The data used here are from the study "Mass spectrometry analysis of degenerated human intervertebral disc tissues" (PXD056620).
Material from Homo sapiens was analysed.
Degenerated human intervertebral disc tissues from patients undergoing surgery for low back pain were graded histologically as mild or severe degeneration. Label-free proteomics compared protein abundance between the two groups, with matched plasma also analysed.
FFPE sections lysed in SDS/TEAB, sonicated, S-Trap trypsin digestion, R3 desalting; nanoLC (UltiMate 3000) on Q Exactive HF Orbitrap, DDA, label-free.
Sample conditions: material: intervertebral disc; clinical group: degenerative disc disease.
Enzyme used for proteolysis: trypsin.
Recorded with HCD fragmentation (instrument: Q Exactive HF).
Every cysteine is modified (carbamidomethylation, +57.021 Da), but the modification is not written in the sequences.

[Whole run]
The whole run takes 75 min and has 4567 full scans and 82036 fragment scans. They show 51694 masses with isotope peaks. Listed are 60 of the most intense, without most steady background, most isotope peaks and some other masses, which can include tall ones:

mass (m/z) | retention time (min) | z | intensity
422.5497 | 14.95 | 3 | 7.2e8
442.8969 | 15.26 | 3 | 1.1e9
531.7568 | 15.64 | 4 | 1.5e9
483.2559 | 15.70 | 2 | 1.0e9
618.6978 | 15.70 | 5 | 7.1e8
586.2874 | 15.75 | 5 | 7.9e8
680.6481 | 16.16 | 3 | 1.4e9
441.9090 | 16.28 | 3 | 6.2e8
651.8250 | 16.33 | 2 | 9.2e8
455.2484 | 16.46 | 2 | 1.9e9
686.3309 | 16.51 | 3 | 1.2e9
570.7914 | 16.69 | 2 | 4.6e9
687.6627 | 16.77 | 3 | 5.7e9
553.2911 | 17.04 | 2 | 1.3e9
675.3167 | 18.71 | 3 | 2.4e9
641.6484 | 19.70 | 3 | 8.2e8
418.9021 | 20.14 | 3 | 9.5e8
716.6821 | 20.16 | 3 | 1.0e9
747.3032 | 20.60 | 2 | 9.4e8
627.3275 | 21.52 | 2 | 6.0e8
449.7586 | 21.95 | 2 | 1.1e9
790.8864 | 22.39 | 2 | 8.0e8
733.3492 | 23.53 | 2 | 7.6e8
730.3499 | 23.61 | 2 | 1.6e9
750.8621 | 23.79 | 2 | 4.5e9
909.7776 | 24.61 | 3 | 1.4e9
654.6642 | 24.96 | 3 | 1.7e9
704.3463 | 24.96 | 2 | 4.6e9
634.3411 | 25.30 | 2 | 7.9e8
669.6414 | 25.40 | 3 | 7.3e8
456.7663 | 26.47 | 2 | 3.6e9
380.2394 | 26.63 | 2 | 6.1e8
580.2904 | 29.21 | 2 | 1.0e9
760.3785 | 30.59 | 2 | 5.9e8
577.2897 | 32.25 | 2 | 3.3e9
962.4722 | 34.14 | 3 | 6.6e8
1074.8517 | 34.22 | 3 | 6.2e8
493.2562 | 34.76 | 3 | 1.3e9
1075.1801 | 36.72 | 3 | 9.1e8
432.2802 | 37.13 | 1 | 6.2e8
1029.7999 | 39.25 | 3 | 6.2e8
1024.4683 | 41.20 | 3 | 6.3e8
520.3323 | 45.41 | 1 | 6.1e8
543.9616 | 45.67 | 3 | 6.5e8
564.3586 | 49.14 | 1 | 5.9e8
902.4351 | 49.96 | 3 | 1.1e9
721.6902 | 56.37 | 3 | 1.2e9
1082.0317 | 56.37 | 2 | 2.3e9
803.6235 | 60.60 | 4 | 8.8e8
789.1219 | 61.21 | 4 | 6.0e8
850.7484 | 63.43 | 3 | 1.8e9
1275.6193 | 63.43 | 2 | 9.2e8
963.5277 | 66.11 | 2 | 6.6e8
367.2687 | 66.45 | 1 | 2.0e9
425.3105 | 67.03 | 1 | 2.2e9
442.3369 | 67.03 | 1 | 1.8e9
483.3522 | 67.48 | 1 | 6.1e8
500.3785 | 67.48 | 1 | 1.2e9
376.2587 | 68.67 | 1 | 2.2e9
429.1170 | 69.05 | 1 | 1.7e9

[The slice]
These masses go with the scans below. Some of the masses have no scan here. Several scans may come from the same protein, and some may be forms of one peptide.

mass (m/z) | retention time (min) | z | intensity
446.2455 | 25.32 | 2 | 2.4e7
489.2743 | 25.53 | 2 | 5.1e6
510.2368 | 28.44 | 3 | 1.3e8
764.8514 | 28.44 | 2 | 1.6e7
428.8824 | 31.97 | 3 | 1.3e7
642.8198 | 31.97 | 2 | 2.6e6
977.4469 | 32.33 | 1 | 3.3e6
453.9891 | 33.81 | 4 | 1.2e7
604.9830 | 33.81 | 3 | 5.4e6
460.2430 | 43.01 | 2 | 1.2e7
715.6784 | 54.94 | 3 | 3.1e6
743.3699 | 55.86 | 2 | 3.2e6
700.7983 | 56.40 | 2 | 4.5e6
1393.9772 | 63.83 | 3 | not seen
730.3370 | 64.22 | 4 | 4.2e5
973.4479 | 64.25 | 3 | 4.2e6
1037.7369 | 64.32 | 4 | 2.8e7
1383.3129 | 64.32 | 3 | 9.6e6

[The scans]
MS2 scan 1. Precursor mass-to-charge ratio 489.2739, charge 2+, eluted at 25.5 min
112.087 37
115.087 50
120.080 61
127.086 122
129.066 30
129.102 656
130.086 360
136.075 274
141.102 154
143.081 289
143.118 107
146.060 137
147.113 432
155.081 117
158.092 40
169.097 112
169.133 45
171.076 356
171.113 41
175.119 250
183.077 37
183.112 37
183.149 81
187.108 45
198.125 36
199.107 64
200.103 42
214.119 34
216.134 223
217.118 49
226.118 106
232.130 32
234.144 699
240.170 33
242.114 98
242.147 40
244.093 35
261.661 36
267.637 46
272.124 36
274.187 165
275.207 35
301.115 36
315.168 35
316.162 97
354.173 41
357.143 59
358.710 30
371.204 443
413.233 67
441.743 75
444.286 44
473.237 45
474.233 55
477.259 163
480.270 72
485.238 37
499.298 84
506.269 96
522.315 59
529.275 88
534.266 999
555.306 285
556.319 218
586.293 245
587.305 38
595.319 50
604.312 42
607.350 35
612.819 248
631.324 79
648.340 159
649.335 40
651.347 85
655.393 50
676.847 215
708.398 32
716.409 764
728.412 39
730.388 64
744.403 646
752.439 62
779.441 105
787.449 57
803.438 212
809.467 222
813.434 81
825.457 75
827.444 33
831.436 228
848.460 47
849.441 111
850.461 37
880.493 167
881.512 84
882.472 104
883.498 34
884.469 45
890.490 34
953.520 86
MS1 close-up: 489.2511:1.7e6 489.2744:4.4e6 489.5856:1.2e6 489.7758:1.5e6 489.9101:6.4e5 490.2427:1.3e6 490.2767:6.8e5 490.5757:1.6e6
Plausible peptides:
1) [Formyl]-SVRYPISK [more likely than not, 80%]
Fragment matches:
  147.11 y1+
  234.14 y2+
  444.29 y4+
  607.35 y5+
  371.20 b3+
  534.27 b4+
  267.64 b4++
  631.32 b5+
  316.16 b5++
  744.40 b6+
  831.44 b7+
  129.10 y1-H2O+
  130.09 y1-NH3+
  216.13 y2-H2O+
  217.12 y2-NH3+
  354.17 b3-NH3+
  187.11 a2+
  506.27 a4+
  716.41 a6+
  803.44 a7+
  480.27 prec-H2O++
  112.09 immonium R-NH3
  136.08 immonium Y

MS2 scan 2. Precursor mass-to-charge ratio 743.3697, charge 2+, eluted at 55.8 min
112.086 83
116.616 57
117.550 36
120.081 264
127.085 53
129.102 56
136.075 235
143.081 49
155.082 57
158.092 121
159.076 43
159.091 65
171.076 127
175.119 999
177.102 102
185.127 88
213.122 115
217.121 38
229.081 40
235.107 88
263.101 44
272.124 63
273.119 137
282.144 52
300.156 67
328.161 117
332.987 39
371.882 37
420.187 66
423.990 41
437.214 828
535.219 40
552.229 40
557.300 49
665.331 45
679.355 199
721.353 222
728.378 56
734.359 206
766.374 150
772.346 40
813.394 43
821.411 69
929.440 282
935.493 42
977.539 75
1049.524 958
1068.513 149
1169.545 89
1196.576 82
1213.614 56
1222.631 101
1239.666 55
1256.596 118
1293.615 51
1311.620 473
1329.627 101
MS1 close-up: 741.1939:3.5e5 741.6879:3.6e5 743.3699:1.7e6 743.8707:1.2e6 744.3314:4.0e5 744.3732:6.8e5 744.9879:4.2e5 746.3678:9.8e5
Plausible peptides:
1) [Formyl]-AISTRYTLDFDR [highly likely, 90%]
Fragment matches:
  175.12 y1+
  437.21 y3+
  665.33 y5+
  766.37 y6+
  929.44 y7+
  213.12 b2+
  300.16 b3+
  557.30 b5+
  821.41 b7+
  1049.52 b9+
  1196.58 b10+
  1311.62 b11+
  158.09 y1-NH3+
  273.12 y2-NH3+
  420.19 y3-NH3+
  535.22 y4-NH3+
  1068.51 y8-NH3+
  1169.55 y9-NH3+
  1256.60 y10-NH3+
  282.14 b3-H2O+
  1293.62 b11-H2O+
  185.13 a2+
  734.36 prec-H2O++
  235.11 internal DF-CO
  263.10 internal DF
  112.09 immonium R-NH3
  120.08 immonium F
  136.08 immonium Y

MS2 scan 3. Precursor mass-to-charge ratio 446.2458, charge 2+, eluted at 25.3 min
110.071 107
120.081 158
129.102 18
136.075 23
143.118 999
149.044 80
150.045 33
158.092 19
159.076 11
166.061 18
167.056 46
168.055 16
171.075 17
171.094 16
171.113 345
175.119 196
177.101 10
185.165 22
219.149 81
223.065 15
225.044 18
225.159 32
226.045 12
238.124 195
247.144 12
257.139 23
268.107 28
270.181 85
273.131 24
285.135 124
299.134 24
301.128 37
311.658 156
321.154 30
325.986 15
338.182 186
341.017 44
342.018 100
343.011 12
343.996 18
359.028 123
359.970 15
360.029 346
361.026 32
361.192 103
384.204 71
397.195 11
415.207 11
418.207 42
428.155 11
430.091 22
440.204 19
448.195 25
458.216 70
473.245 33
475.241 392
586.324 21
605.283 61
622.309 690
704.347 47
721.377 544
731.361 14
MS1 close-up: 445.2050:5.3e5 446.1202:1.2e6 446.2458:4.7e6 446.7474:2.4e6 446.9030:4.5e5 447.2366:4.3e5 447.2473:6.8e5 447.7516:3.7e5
Plausible peptides:
1) GIVFHYR [almost certain, 98%]
Fragment matches:
  175.12 y1+
  338.18 y2+
  475.24 y3+
  622.31 y4+
  311.66 y4++
  721.38 y5+
  361.19 y5++
  171.11 b2+
  270.18 b3+
  158.09 y1-NH3+
  321.15 y2-NH3+
  458.22 y3-NH3+
  605.28 y4-NH3+
  704.35 y5-NH3+
  143.12 a2+
  219.15 internal VF-CO
  247.14 internal VF
  257.14 internal FH-CO
  285.14 internal FH
  301.13 internal HY
  384.20 internal VFH
  448.20 internal FHY
  110.07 immonium H
  120.08 immonium F
  136.08 immonium Y

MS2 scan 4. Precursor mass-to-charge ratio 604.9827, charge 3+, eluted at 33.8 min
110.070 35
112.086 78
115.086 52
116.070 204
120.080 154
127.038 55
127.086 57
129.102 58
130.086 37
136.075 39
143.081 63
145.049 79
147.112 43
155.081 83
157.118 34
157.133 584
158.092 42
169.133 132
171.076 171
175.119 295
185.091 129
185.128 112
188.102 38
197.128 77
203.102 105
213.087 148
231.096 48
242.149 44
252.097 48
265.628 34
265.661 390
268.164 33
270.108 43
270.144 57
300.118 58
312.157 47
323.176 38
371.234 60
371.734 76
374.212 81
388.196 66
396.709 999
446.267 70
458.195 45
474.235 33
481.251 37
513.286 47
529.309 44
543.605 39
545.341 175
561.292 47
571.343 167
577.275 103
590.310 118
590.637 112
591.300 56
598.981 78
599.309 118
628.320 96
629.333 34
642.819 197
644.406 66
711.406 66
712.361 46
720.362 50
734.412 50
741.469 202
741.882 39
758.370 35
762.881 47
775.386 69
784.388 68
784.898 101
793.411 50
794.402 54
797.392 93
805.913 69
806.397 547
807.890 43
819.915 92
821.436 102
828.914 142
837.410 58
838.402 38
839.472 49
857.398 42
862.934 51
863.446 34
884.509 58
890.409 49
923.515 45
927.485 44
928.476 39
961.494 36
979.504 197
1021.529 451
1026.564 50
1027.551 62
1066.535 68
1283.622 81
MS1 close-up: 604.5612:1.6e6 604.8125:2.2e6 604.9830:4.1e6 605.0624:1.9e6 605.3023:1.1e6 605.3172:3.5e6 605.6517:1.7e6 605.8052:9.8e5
Plausible peptides:
1) AISTRYTLDFDRAQR [almost certain, 99%]
Fragment matches:
  175.12 y1+
  374.21 y3+
  265.66 y4++
  323.18 y5++
  396.71 y6++
  561.29 y9++
  642.82 y10++
  543.61 y13+++
  185.13 b2+
  529.31 b5+
  793.41 b7+
  1021.53 b9+
  1283.62 b11+
  720.36 b12++
  819.92 b14++
  158.09 y1-NH3+
  513.29 y4-NH3+
  628.32 y5-NH3+
  775.39 y6-NH3+
  388.20 y6-NH3++
  890.41 y7-NH3+
  712.36 y11-NH3++
  762.88 y12-NH3++
  805.91 y13-H2O++
  806.40 y13-NH3++
  862.93 y14-NH3++
  157.13 a2+
  598.98 prec-H2O+++
  599.31 prec-NH3+++
  112.09 immonium R-NH3
  120.08 immonium F
  136.08 immonium Y

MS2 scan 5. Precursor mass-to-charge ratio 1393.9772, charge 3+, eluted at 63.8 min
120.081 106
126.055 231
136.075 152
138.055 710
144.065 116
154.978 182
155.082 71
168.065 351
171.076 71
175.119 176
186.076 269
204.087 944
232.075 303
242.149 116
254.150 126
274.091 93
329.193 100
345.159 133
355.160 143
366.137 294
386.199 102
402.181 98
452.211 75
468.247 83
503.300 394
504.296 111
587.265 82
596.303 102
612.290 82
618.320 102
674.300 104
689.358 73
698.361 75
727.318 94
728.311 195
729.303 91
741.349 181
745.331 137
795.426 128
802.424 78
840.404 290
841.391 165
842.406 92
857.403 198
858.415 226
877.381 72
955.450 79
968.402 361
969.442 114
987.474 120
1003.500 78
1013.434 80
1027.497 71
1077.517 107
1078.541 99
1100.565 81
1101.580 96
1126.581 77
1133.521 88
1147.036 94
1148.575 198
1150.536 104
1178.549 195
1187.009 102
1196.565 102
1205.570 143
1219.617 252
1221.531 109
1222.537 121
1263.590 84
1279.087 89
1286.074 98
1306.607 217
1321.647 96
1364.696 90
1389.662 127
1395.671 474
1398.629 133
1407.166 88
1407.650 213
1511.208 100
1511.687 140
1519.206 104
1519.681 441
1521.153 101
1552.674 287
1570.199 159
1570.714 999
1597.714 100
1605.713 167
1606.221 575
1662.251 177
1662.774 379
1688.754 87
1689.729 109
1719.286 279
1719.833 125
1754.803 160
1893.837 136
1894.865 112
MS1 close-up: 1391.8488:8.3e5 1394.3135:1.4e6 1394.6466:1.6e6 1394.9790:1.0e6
Plausible peptides:
1) ACLQNSAIIATPEQLQAAYEDGFHQCDAGW[Dioxidation]LADQTVR [about even, 40%]
Fragment matches:
  175.12 y1+
  503.30 y4+
  618.32 y5+
  689.36 y6+
  1077.52 y9+
  1148.58 y10+
  1263.59 y11+
  1688.75 y14+
  1221.53 y21++
  232.08 b2+
  345.16 b3+
  587.27 b5+
  674.30 b6+
  745.33 b7+
  858.42 b8+
  1689.73 b30++
  1003.50 y8-NH3+
  727.32 b7-H2O+
  728.31 b7-NH3+
  840.40 b8-H2O+
  841.39 b8-NH3+
  1306.61 b24-NH3++
  1894.87 b34-NH3++
  355.16 internal PEQ
  402.18 internal CLQ
  468.25 internal PEQL
  596.30 internal PEQLQ
  120.08 immonium F
  136.08 immonium Y

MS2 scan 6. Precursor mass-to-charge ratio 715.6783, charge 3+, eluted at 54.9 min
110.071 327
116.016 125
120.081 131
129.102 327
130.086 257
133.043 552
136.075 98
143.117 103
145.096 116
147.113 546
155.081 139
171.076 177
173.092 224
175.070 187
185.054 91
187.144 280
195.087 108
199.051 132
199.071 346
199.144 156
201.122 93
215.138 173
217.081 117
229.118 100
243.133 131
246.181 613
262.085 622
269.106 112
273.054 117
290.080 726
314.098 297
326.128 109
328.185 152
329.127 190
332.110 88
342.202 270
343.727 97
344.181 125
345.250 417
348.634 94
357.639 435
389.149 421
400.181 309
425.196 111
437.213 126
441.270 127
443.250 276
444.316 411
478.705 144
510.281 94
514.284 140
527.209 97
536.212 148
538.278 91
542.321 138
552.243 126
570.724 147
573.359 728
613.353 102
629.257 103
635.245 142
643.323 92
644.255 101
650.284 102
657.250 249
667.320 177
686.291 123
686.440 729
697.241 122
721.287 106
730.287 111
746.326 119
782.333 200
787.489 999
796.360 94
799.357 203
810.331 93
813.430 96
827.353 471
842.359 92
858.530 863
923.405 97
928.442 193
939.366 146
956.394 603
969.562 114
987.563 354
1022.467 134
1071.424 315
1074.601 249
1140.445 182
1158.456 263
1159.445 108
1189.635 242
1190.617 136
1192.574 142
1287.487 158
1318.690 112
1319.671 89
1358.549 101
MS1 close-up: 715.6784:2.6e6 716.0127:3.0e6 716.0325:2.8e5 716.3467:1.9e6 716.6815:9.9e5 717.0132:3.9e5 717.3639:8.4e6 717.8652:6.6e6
Plausible peptides:
1) CEVMHGIEDSEATLEVVVK [almost certain, 99%]
Fragment matches:
  147.11 y1+
  246.18 y2+
  345.25 y3+
  444.32 y4+
  573.36 y5+
  686.44 y6+
  343.73 y6++
  787.49 y7+
  858.53 y8+
  987.56 y9+
  1074.60 y10+
  1189.64 y11+
  1318.69 y12+
  813.43 y15++
  290.08 b2+
  389.15 b3+
  657.25 b5+
  329.13 b5++
  357.64 b6++
  827.35 b7+
  956.39 b8+
  478.71 b8++
  1071.42 b9+
  536.21 b9++
  1158.46 b10+
  1287.49 b11+
  644.26 b11++
  1358.55 b12+
  730.29 b13++
  129.10 y1-H2O+
  130.09 y1-NH3+
  969.56 y9-H2O+
  348.63 b6-H2O++
  527.21 b9-H2O++
  1140.45 b10-H2O+
  570.72 b10-H2O++
  635.25 b11-H2O++
  721.29 b13-H2O++
  842.36 b15-H2O++
  133.04 a1+
  262.09 a2+
  629.26 a5+
  799.36 a7+
  145.10 internal AT-CO
  155.08 internal AT-H2O
  173.09 internal AT
  187.14 internal TL-CO
  195.09 internal HG
  199.07 internal SE-H2O
  199.14 internal VV
  201.12 internal EV-CO
  215.14 internal TL
  217.08 internal SE
  229.12 internal EV
  243.13 internal IE
  269.11 internal MH
  314.10 internal EDS-H2O
  326.13 internal MHG
  328.19 internal EVV
  332.11 internal EDS
  342.20 internal LEV
  344.18 internal TLE
  425.20 internal VMHG
  437.21 internal HGIE
  441.27 internal LEVV
  443.25 internal TLEV
  110.07 immonium H

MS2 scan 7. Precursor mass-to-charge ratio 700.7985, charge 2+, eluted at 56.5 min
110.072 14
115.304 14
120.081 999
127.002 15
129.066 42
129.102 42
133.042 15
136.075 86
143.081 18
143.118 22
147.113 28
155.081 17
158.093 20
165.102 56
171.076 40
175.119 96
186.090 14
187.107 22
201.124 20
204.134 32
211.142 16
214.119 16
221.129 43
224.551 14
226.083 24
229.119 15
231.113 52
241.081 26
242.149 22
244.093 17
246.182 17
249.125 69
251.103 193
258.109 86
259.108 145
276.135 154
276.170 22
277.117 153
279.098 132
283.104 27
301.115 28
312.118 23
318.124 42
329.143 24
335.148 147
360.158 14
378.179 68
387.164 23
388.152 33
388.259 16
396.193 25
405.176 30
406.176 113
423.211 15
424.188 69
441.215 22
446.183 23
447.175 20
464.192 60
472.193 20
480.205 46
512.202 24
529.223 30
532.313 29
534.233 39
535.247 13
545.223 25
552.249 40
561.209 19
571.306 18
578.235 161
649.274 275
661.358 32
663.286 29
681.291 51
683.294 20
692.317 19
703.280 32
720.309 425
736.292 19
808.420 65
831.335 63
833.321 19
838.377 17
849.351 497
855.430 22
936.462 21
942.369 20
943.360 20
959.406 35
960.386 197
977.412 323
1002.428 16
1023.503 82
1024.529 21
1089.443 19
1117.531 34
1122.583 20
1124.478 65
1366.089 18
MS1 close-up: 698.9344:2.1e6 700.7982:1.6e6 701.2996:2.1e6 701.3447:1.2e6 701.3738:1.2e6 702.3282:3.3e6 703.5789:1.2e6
Plausible peptides:
1) [Formyl]-FTFQEAANECR [highly likely, 85%]
Fragment matches:
  175.12 y1+
  335.15 y2+
  464.19 y3+
  578.24 y4+
  649.27 y5+
  720.31 y6+
  849.35 y7+
  977.41 y8+
  1124.48 y9+
  277.12 b2+
  424.19 b3+
  552.25 b4+
  681.29 b5+
  158.09 y1-NH3+
  318.12 y2-NH3+
  446.18 y3-H2O+
  561.21 y4-NH3+
  703.28 y6-NH3+
  831.34 y7-H2O+
  959.41 y8-H2O+
  960.39 y8-NH3+
  480.21 y8-H2O++
  259.11 b2-H2O+
  406.18 b3-H2O+
  534.23 b4-H2O+
  249.13 a2+
  396.19 a3+
  143.08 internal AA
  226.08 internal NE-H2O
  244.09 internal NE
  258.11 internal QE
  276.14 internal FQ
  329.14 internal QEA
  387.16 internal FQE-H2O
  405.18 internal FQE
  120.08 immonium F
  133.04 immonium C(cam)

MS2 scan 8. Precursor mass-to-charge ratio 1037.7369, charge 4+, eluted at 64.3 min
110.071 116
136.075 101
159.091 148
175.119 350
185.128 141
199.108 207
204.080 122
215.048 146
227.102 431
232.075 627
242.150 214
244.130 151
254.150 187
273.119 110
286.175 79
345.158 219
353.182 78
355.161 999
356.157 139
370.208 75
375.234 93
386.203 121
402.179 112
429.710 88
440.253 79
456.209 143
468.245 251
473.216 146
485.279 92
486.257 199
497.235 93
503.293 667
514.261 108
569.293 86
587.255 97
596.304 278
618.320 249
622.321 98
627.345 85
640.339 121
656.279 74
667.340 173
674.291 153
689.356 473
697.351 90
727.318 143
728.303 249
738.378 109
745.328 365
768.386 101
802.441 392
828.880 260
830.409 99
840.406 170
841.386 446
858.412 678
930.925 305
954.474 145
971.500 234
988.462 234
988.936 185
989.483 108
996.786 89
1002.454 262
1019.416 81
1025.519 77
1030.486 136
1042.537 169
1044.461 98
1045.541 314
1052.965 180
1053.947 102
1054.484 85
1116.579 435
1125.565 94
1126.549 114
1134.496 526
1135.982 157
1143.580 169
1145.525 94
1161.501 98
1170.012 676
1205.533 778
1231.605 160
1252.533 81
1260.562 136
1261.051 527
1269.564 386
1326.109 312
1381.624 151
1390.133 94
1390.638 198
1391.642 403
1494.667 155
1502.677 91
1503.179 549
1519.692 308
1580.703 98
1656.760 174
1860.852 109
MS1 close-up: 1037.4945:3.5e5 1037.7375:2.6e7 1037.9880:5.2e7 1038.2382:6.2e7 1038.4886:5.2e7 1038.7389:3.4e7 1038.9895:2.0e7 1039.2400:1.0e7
Plausible peptides:
1) ACLQNSAIIATPEQLQAAYEDGFHQCDAGWLADQTVR [almost certain, 99%]
Fragment matches:
  175.12 y1+
  375.23 y3+
  503.29 y4+
  618.32 y5+
  689.36 y6+
  802.44 y7+
  1045.54 y9+
  1116.58 y10+
  1231.61 y11+
  1391.64 y12+
  1519.69 y13+
  1656.76 y14+
  828.88 y14++
  1860.85 y16+
  930.93 y16++
  1052.97 y18++
  1134.50 y19++
  1170.01 y20++
  1205.53 y21++
  1269.56 y22++
  1326.11 y23++
  1390.13 y24++
  1503.18 y26++
  1002.45 y26+++
  232.08 b2+
  345.16 b3+
  473.22 b4+
  587.26 b5+
  674.29 b6+
  745.33 b7+
  858.41 b8+
  971.50 b9+
  1042.54 b10+
  1143.58 b11+
  1580.70 b29++
  485.28 y4-H2O+
  1502.68 y13-NH3+
  1161.50 y20-NH3++
  1260.56 y22-H2O++
  1261.05 y22-NH3++
  1381.62 y24-NH3++
  1494.67 y26-NH3++
  656.28 b6-H2O+
  727.32 b7-H2O+
  728.30 b7-NH3+
  840.41 b8-H2O+
  841.39 b8-NH3+
  954.47 b9-NH3+
  1025.52 b10-NH3+
  1125.57 b11-H2O+
  1126.55 b11-NH3+
  204.08 a2+
  185.13 internal AI
  199.11 internal TP
  227.10 internal PE
  242.15 internal LQ
  273.12 internal NSA
  286.18 internal IAT
  355.16 internal PEQ
  370.21 internal QLQ
  386.20 internal NSAI
  402.18 internal CLQ
  456.21 internal TPEQ
  468.25 internal PEQL
  596.30 internal PEQLQ
  667.34 internal PEQLQA
  110.07 immonium H
  136.08 immonium Y
  159.09 immonium W
  1390.64 y24++ isotope

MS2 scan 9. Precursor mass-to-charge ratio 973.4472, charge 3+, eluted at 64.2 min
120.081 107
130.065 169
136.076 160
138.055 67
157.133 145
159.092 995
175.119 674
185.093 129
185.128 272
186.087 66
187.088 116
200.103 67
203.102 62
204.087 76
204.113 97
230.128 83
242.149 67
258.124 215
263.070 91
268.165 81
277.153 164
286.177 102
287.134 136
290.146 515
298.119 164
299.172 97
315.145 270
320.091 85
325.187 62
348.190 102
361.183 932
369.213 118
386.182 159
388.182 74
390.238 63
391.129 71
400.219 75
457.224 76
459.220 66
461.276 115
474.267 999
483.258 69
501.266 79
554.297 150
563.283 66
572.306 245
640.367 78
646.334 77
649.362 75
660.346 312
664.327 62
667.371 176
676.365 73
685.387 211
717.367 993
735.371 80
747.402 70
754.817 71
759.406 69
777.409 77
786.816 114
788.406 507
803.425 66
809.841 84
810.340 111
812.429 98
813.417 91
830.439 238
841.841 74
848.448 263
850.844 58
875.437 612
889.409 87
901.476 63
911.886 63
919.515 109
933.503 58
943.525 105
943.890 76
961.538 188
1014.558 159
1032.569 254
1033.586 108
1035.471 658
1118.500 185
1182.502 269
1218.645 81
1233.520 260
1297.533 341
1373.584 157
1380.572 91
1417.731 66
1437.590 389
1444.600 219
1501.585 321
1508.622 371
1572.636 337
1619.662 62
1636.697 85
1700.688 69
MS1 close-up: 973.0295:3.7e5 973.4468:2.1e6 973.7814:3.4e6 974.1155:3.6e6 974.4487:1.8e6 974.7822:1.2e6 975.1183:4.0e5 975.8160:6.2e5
Plausible peptides:
1) LATTGQLYLAWQAGM[Oxidation]DM[Oxidation]CSAGWLADR [almost certain, 99%]
Fragment matches:
  175.12 y1+
  290.15 y2+
  361.18 y3+
  474.27 y4+
  660.35 y5+
  717.37 y6+
  788.41 y7+
  875.44 y8+
  1035.47 y9+
  1182.50 y10+
  1297.53 y11+
  1501.59 y13+
  1572.64 y14+
  786.82 y14++
  1700.69 y15+
  850.84 y15++
  943.89 y16++
  185.13 b2+
  286.18 b3+
  572.31 b6+
  685.39 b7+
  848.45 b8+
  961.54 b9+
  1032.57 b10+
  1218.65 b11+
  1118.50 y10-CH4SO+
  1380.57 y12-CH4SO+
  1437.59 y13-CH4SO+
  1508.62 y14-CH4SO+
  754.82 y14-CH4SO++
  841.84 y15-H2O++
  911.89 y16-CH4SO++
  268.17 b3-H2O+
  369.21 b4-H2O+
  554.30 b6-H2O+
  667.37 b7-H2O+
  830.44 b8-H2O+
  943.53 b9-H2O+
  1014.56 b10-H2O+
  157.13 a2+
  185.09 internal TT-H2O
  186.09 internal GQ
  200.10 internal QA
  203.10 internal TT
  230.13 internal AW-CO
  242.15 internal QL
  258.12 internal AW
  263.07 internal M[Oxidation]D
  277.15 internal LY
  287.13 internal TGQ
  299.17 internal GQL
  315.15 internal WQ
  320.09 internal GM[Oxidation]D
  348.19 internal YLA
  386.18 internal AWQ
  388.18 internal TTGQ
  390.24 internal LYL
  391.13 internal AGM[Oxidation]D
  400.22 internal TGQL
  461.28 internal LYLA
  136.08 immonium Y
  159.09 immonium W

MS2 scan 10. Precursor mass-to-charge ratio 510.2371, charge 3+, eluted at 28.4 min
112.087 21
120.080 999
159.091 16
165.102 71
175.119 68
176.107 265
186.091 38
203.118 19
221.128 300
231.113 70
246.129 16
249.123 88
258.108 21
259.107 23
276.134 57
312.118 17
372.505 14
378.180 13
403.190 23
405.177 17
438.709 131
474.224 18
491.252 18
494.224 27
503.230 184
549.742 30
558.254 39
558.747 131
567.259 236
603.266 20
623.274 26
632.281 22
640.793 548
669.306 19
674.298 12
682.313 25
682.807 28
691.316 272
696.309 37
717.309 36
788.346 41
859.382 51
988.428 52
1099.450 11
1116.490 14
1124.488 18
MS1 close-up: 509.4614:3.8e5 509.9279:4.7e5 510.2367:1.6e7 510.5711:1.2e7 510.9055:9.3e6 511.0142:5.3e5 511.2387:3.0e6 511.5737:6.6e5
Plausible peptides:
1) FTFQEAANECRR [almost certain, 99%]
Fragment matches:
  175.12 y1+
  491.25 y3+
  246.13 y3++
  403.19 y6++
  438.71 y7++
  503.23 y8++
  567.26 y9++
  640.79 y10++
  691.32 y11++
  249.12 b2+
  474.22 y3-NH3+
  603.27 y4-NH3+
  717.31 y5-NH3+
  788.35 y6-NH3+
  859.38 y7-NH3+
  988.43 y8-NH3+
  494.22 y8-H2O++
  1116.49 y9-NH3+
  558.25 y9-H2O++
  558.75 y9-NH3++
  632.28 y10-NH3++
  682.31 y11-H2O++
  682.81 y11-NH3++
  231.11 b2-H2O+
  378.18 b3-H2O+
  221.13 a2+
  258.11 internal QE
  276.13 internal FQ
  405.18 internal FQE
  112.09 immonium R-NH3
  120.08 immonium F

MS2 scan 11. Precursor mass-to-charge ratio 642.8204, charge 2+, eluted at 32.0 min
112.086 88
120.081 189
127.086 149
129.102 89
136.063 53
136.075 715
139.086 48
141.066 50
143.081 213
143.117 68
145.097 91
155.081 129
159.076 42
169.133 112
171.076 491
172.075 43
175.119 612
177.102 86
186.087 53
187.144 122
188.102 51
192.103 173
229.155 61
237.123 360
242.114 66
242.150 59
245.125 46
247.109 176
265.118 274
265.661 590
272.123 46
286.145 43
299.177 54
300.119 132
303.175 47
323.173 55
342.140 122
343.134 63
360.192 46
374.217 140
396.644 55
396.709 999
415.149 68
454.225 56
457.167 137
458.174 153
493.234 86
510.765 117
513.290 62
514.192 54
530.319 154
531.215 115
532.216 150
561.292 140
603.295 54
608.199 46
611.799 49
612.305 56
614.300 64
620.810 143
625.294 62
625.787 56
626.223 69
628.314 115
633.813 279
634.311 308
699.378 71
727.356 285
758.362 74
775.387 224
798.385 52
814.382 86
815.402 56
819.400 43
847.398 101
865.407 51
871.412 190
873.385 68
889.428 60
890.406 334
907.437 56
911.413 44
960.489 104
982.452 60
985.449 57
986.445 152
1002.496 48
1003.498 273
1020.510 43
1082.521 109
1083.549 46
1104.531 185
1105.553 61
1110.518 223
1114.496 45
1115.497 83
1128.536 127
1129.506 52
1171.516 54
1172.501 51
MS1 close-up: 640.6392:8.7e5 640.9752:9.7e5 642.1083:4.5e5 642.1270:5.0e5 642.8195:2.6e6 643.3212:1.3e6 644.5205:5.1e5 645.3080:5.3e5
Compared with scan 4, the neutral mass is about 528.30 Da lighter. Recurring here: that scan's y1+, y3+, y5++, y6++ and y9++. Shifted by that mass: that scan's b7+ to 265.12 (b2+ here), b9+ to 493.23 (b4+ here).
Plausible peptides:
1) YTLDFDRAQR [almost certain, 99%]
Fragment matches:
  175.12 y1+
  303.18 y2+
  374.22 y3+
  530.32 y4+
  323.17 y5++
  396.71 y6++
  907.44 y7+
  454.23 y7++
  1020.51 y8+
  510.77 y8++
  561.29 y9++
  265.12 b2+
  493.23 b4+
  911.41 b7+
  982.45 b8+
  1110.52 b9+
  513.29 y4-NH3+
  628.31 y5-NH3+
  775.39 y6-NH3+
  889.43 y7-H2O+
  890.41 y7-NH3+
  1002.50 y8-H2O+
  1003.50 y8-NH3+
  1104.53 y9-NH3+
  247.11 b2-H2O+
  360.19 b3-H2O+
  237.12 a2+
  1082.52 a9+
  633.81 prec-H2O++
  634.31 prec-NH3++
  112.09 immonium R-NH3
  120.08 immonium F
  136.08 immonium Y

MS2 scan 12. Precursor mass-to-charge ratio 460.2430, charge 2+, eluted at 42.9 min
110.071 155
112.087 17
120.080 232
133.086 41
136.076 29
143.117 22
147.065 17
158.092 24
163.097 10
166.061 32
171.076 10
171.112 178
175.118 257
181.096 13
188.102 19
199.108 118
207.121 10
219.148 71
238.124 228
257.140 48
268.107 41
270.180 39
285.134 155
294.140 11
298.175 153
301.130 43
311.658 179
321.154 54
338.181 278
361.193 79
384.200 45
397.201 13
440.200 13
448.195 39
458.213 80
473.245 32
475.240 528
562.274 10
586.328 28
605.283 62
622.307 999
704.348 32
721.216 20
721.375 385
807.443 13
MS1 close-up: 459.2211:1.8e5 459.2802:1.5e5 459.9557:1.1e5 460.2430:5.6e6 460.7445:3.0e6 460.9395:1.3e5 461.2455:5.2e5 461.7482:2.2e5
Relative to scan 3, this peptide measures about 27.99 Da heavier. Shared peaks include scan 3's y1+, y2+, y3+, y4+, y4++, y5+ and y5++. Moved by the same mass: scan 3's b2+ to 199.11, b3+ to 298.18.
Plausible peptides:
1) [Formyl]-GIVFHYR [highly likely, 90%]
Fragment matches:
  175.12 y1+
  338.18 y2+
  475.24 y3+
  622.31 y4+
  311.66 y4++
  721.38 y5+
  361.19 y5++
  199.11 b2+
  298.18 b3+
  158.09 y1-NH3+
  321.15 y2-NH3+
  458.21 y3-NH3+
  605.28 y4-NH3+
  704.35 y5-NH3+
  181.10 b2-H2O+
  171.11 a2+
  270.18 a3+
  257.14 internal FH-CO
  285.13 internal FH
  301.13 internal HY
  384.20 internal VFH
  448.20 internal FHY
  110.07 immonium H
  112.09 immonium R-NH3
  120.08 immonium F
  136.08 immonium Y

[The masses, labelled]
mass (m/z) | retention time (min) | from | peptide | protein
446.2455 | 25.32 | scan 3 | GIVFHYR | ACAN
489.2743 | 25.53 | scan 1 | [Formyl]-SVRYPISK (uncertain) | ACAN, if the peptide is right
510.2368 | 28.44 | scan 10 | FTFQEAANECRR | ACAN
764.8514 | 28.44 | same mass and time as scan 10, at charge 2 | FTFQEAANECRR | ACAN
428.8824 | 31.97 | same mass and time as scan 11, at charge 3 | YTLDFDRAQR | ACAN
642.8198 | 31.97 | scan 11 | YTLDFDRAQR | ACAN
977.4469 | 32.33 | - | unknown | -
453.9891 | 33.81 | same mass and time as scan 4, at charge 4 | AISTRYTLDFDRAQR | ACAN
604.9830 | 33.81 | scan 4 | AISTRYTLDFDRAQR | ACAN
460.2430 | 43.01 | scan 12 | [Formyl]-GIVFHYR | ACAN
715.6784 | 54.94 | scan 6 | CEVMHGIEDSEATLEVVVK | ACAN
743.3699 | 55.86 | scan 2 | [Formyl]-AISTRYTLDFDR | ACAN
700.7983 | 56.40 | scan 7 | [Formyl]-FTFQEAANECR | ACAN
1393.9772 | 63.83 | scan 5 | ACLQNSAIIATPEQLQAAYEDGFHQCDAGW[Dioxidation]LADQTVR (only a guess) | ACAN, if the peptide is right
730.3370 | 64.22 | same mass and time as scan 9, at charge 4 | LATTGQLYLAWQAGM[Oxidation]DM[Oxidation]CSAGWLADR | ACAN
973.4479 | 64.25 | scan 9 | LATTGQLYLAWQAGM[Oxidation]DM[Oxidation]CSAGWLADR | ACAN
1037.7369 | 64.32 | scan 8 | ACLQNSAIIATPEQLQAAYEDGFHQCDAGWLADQTVR | ACAN
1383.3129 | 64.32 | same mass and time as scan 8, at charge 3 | ACLQNSAIIATPEQLQAAYEDGFHQCDAGWLADQTVR | ACAN

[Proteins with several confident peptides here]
- Scans 2, 3, 4, 6, 7, 8, 9, 10, 11 and 12: 9 peptides of Aggrecan core protein (ACAN, P16112). These scans cover residues 133-210, 264-275 and 280-305 of its 2530 residues. Scans 1 and 5 may belong here too.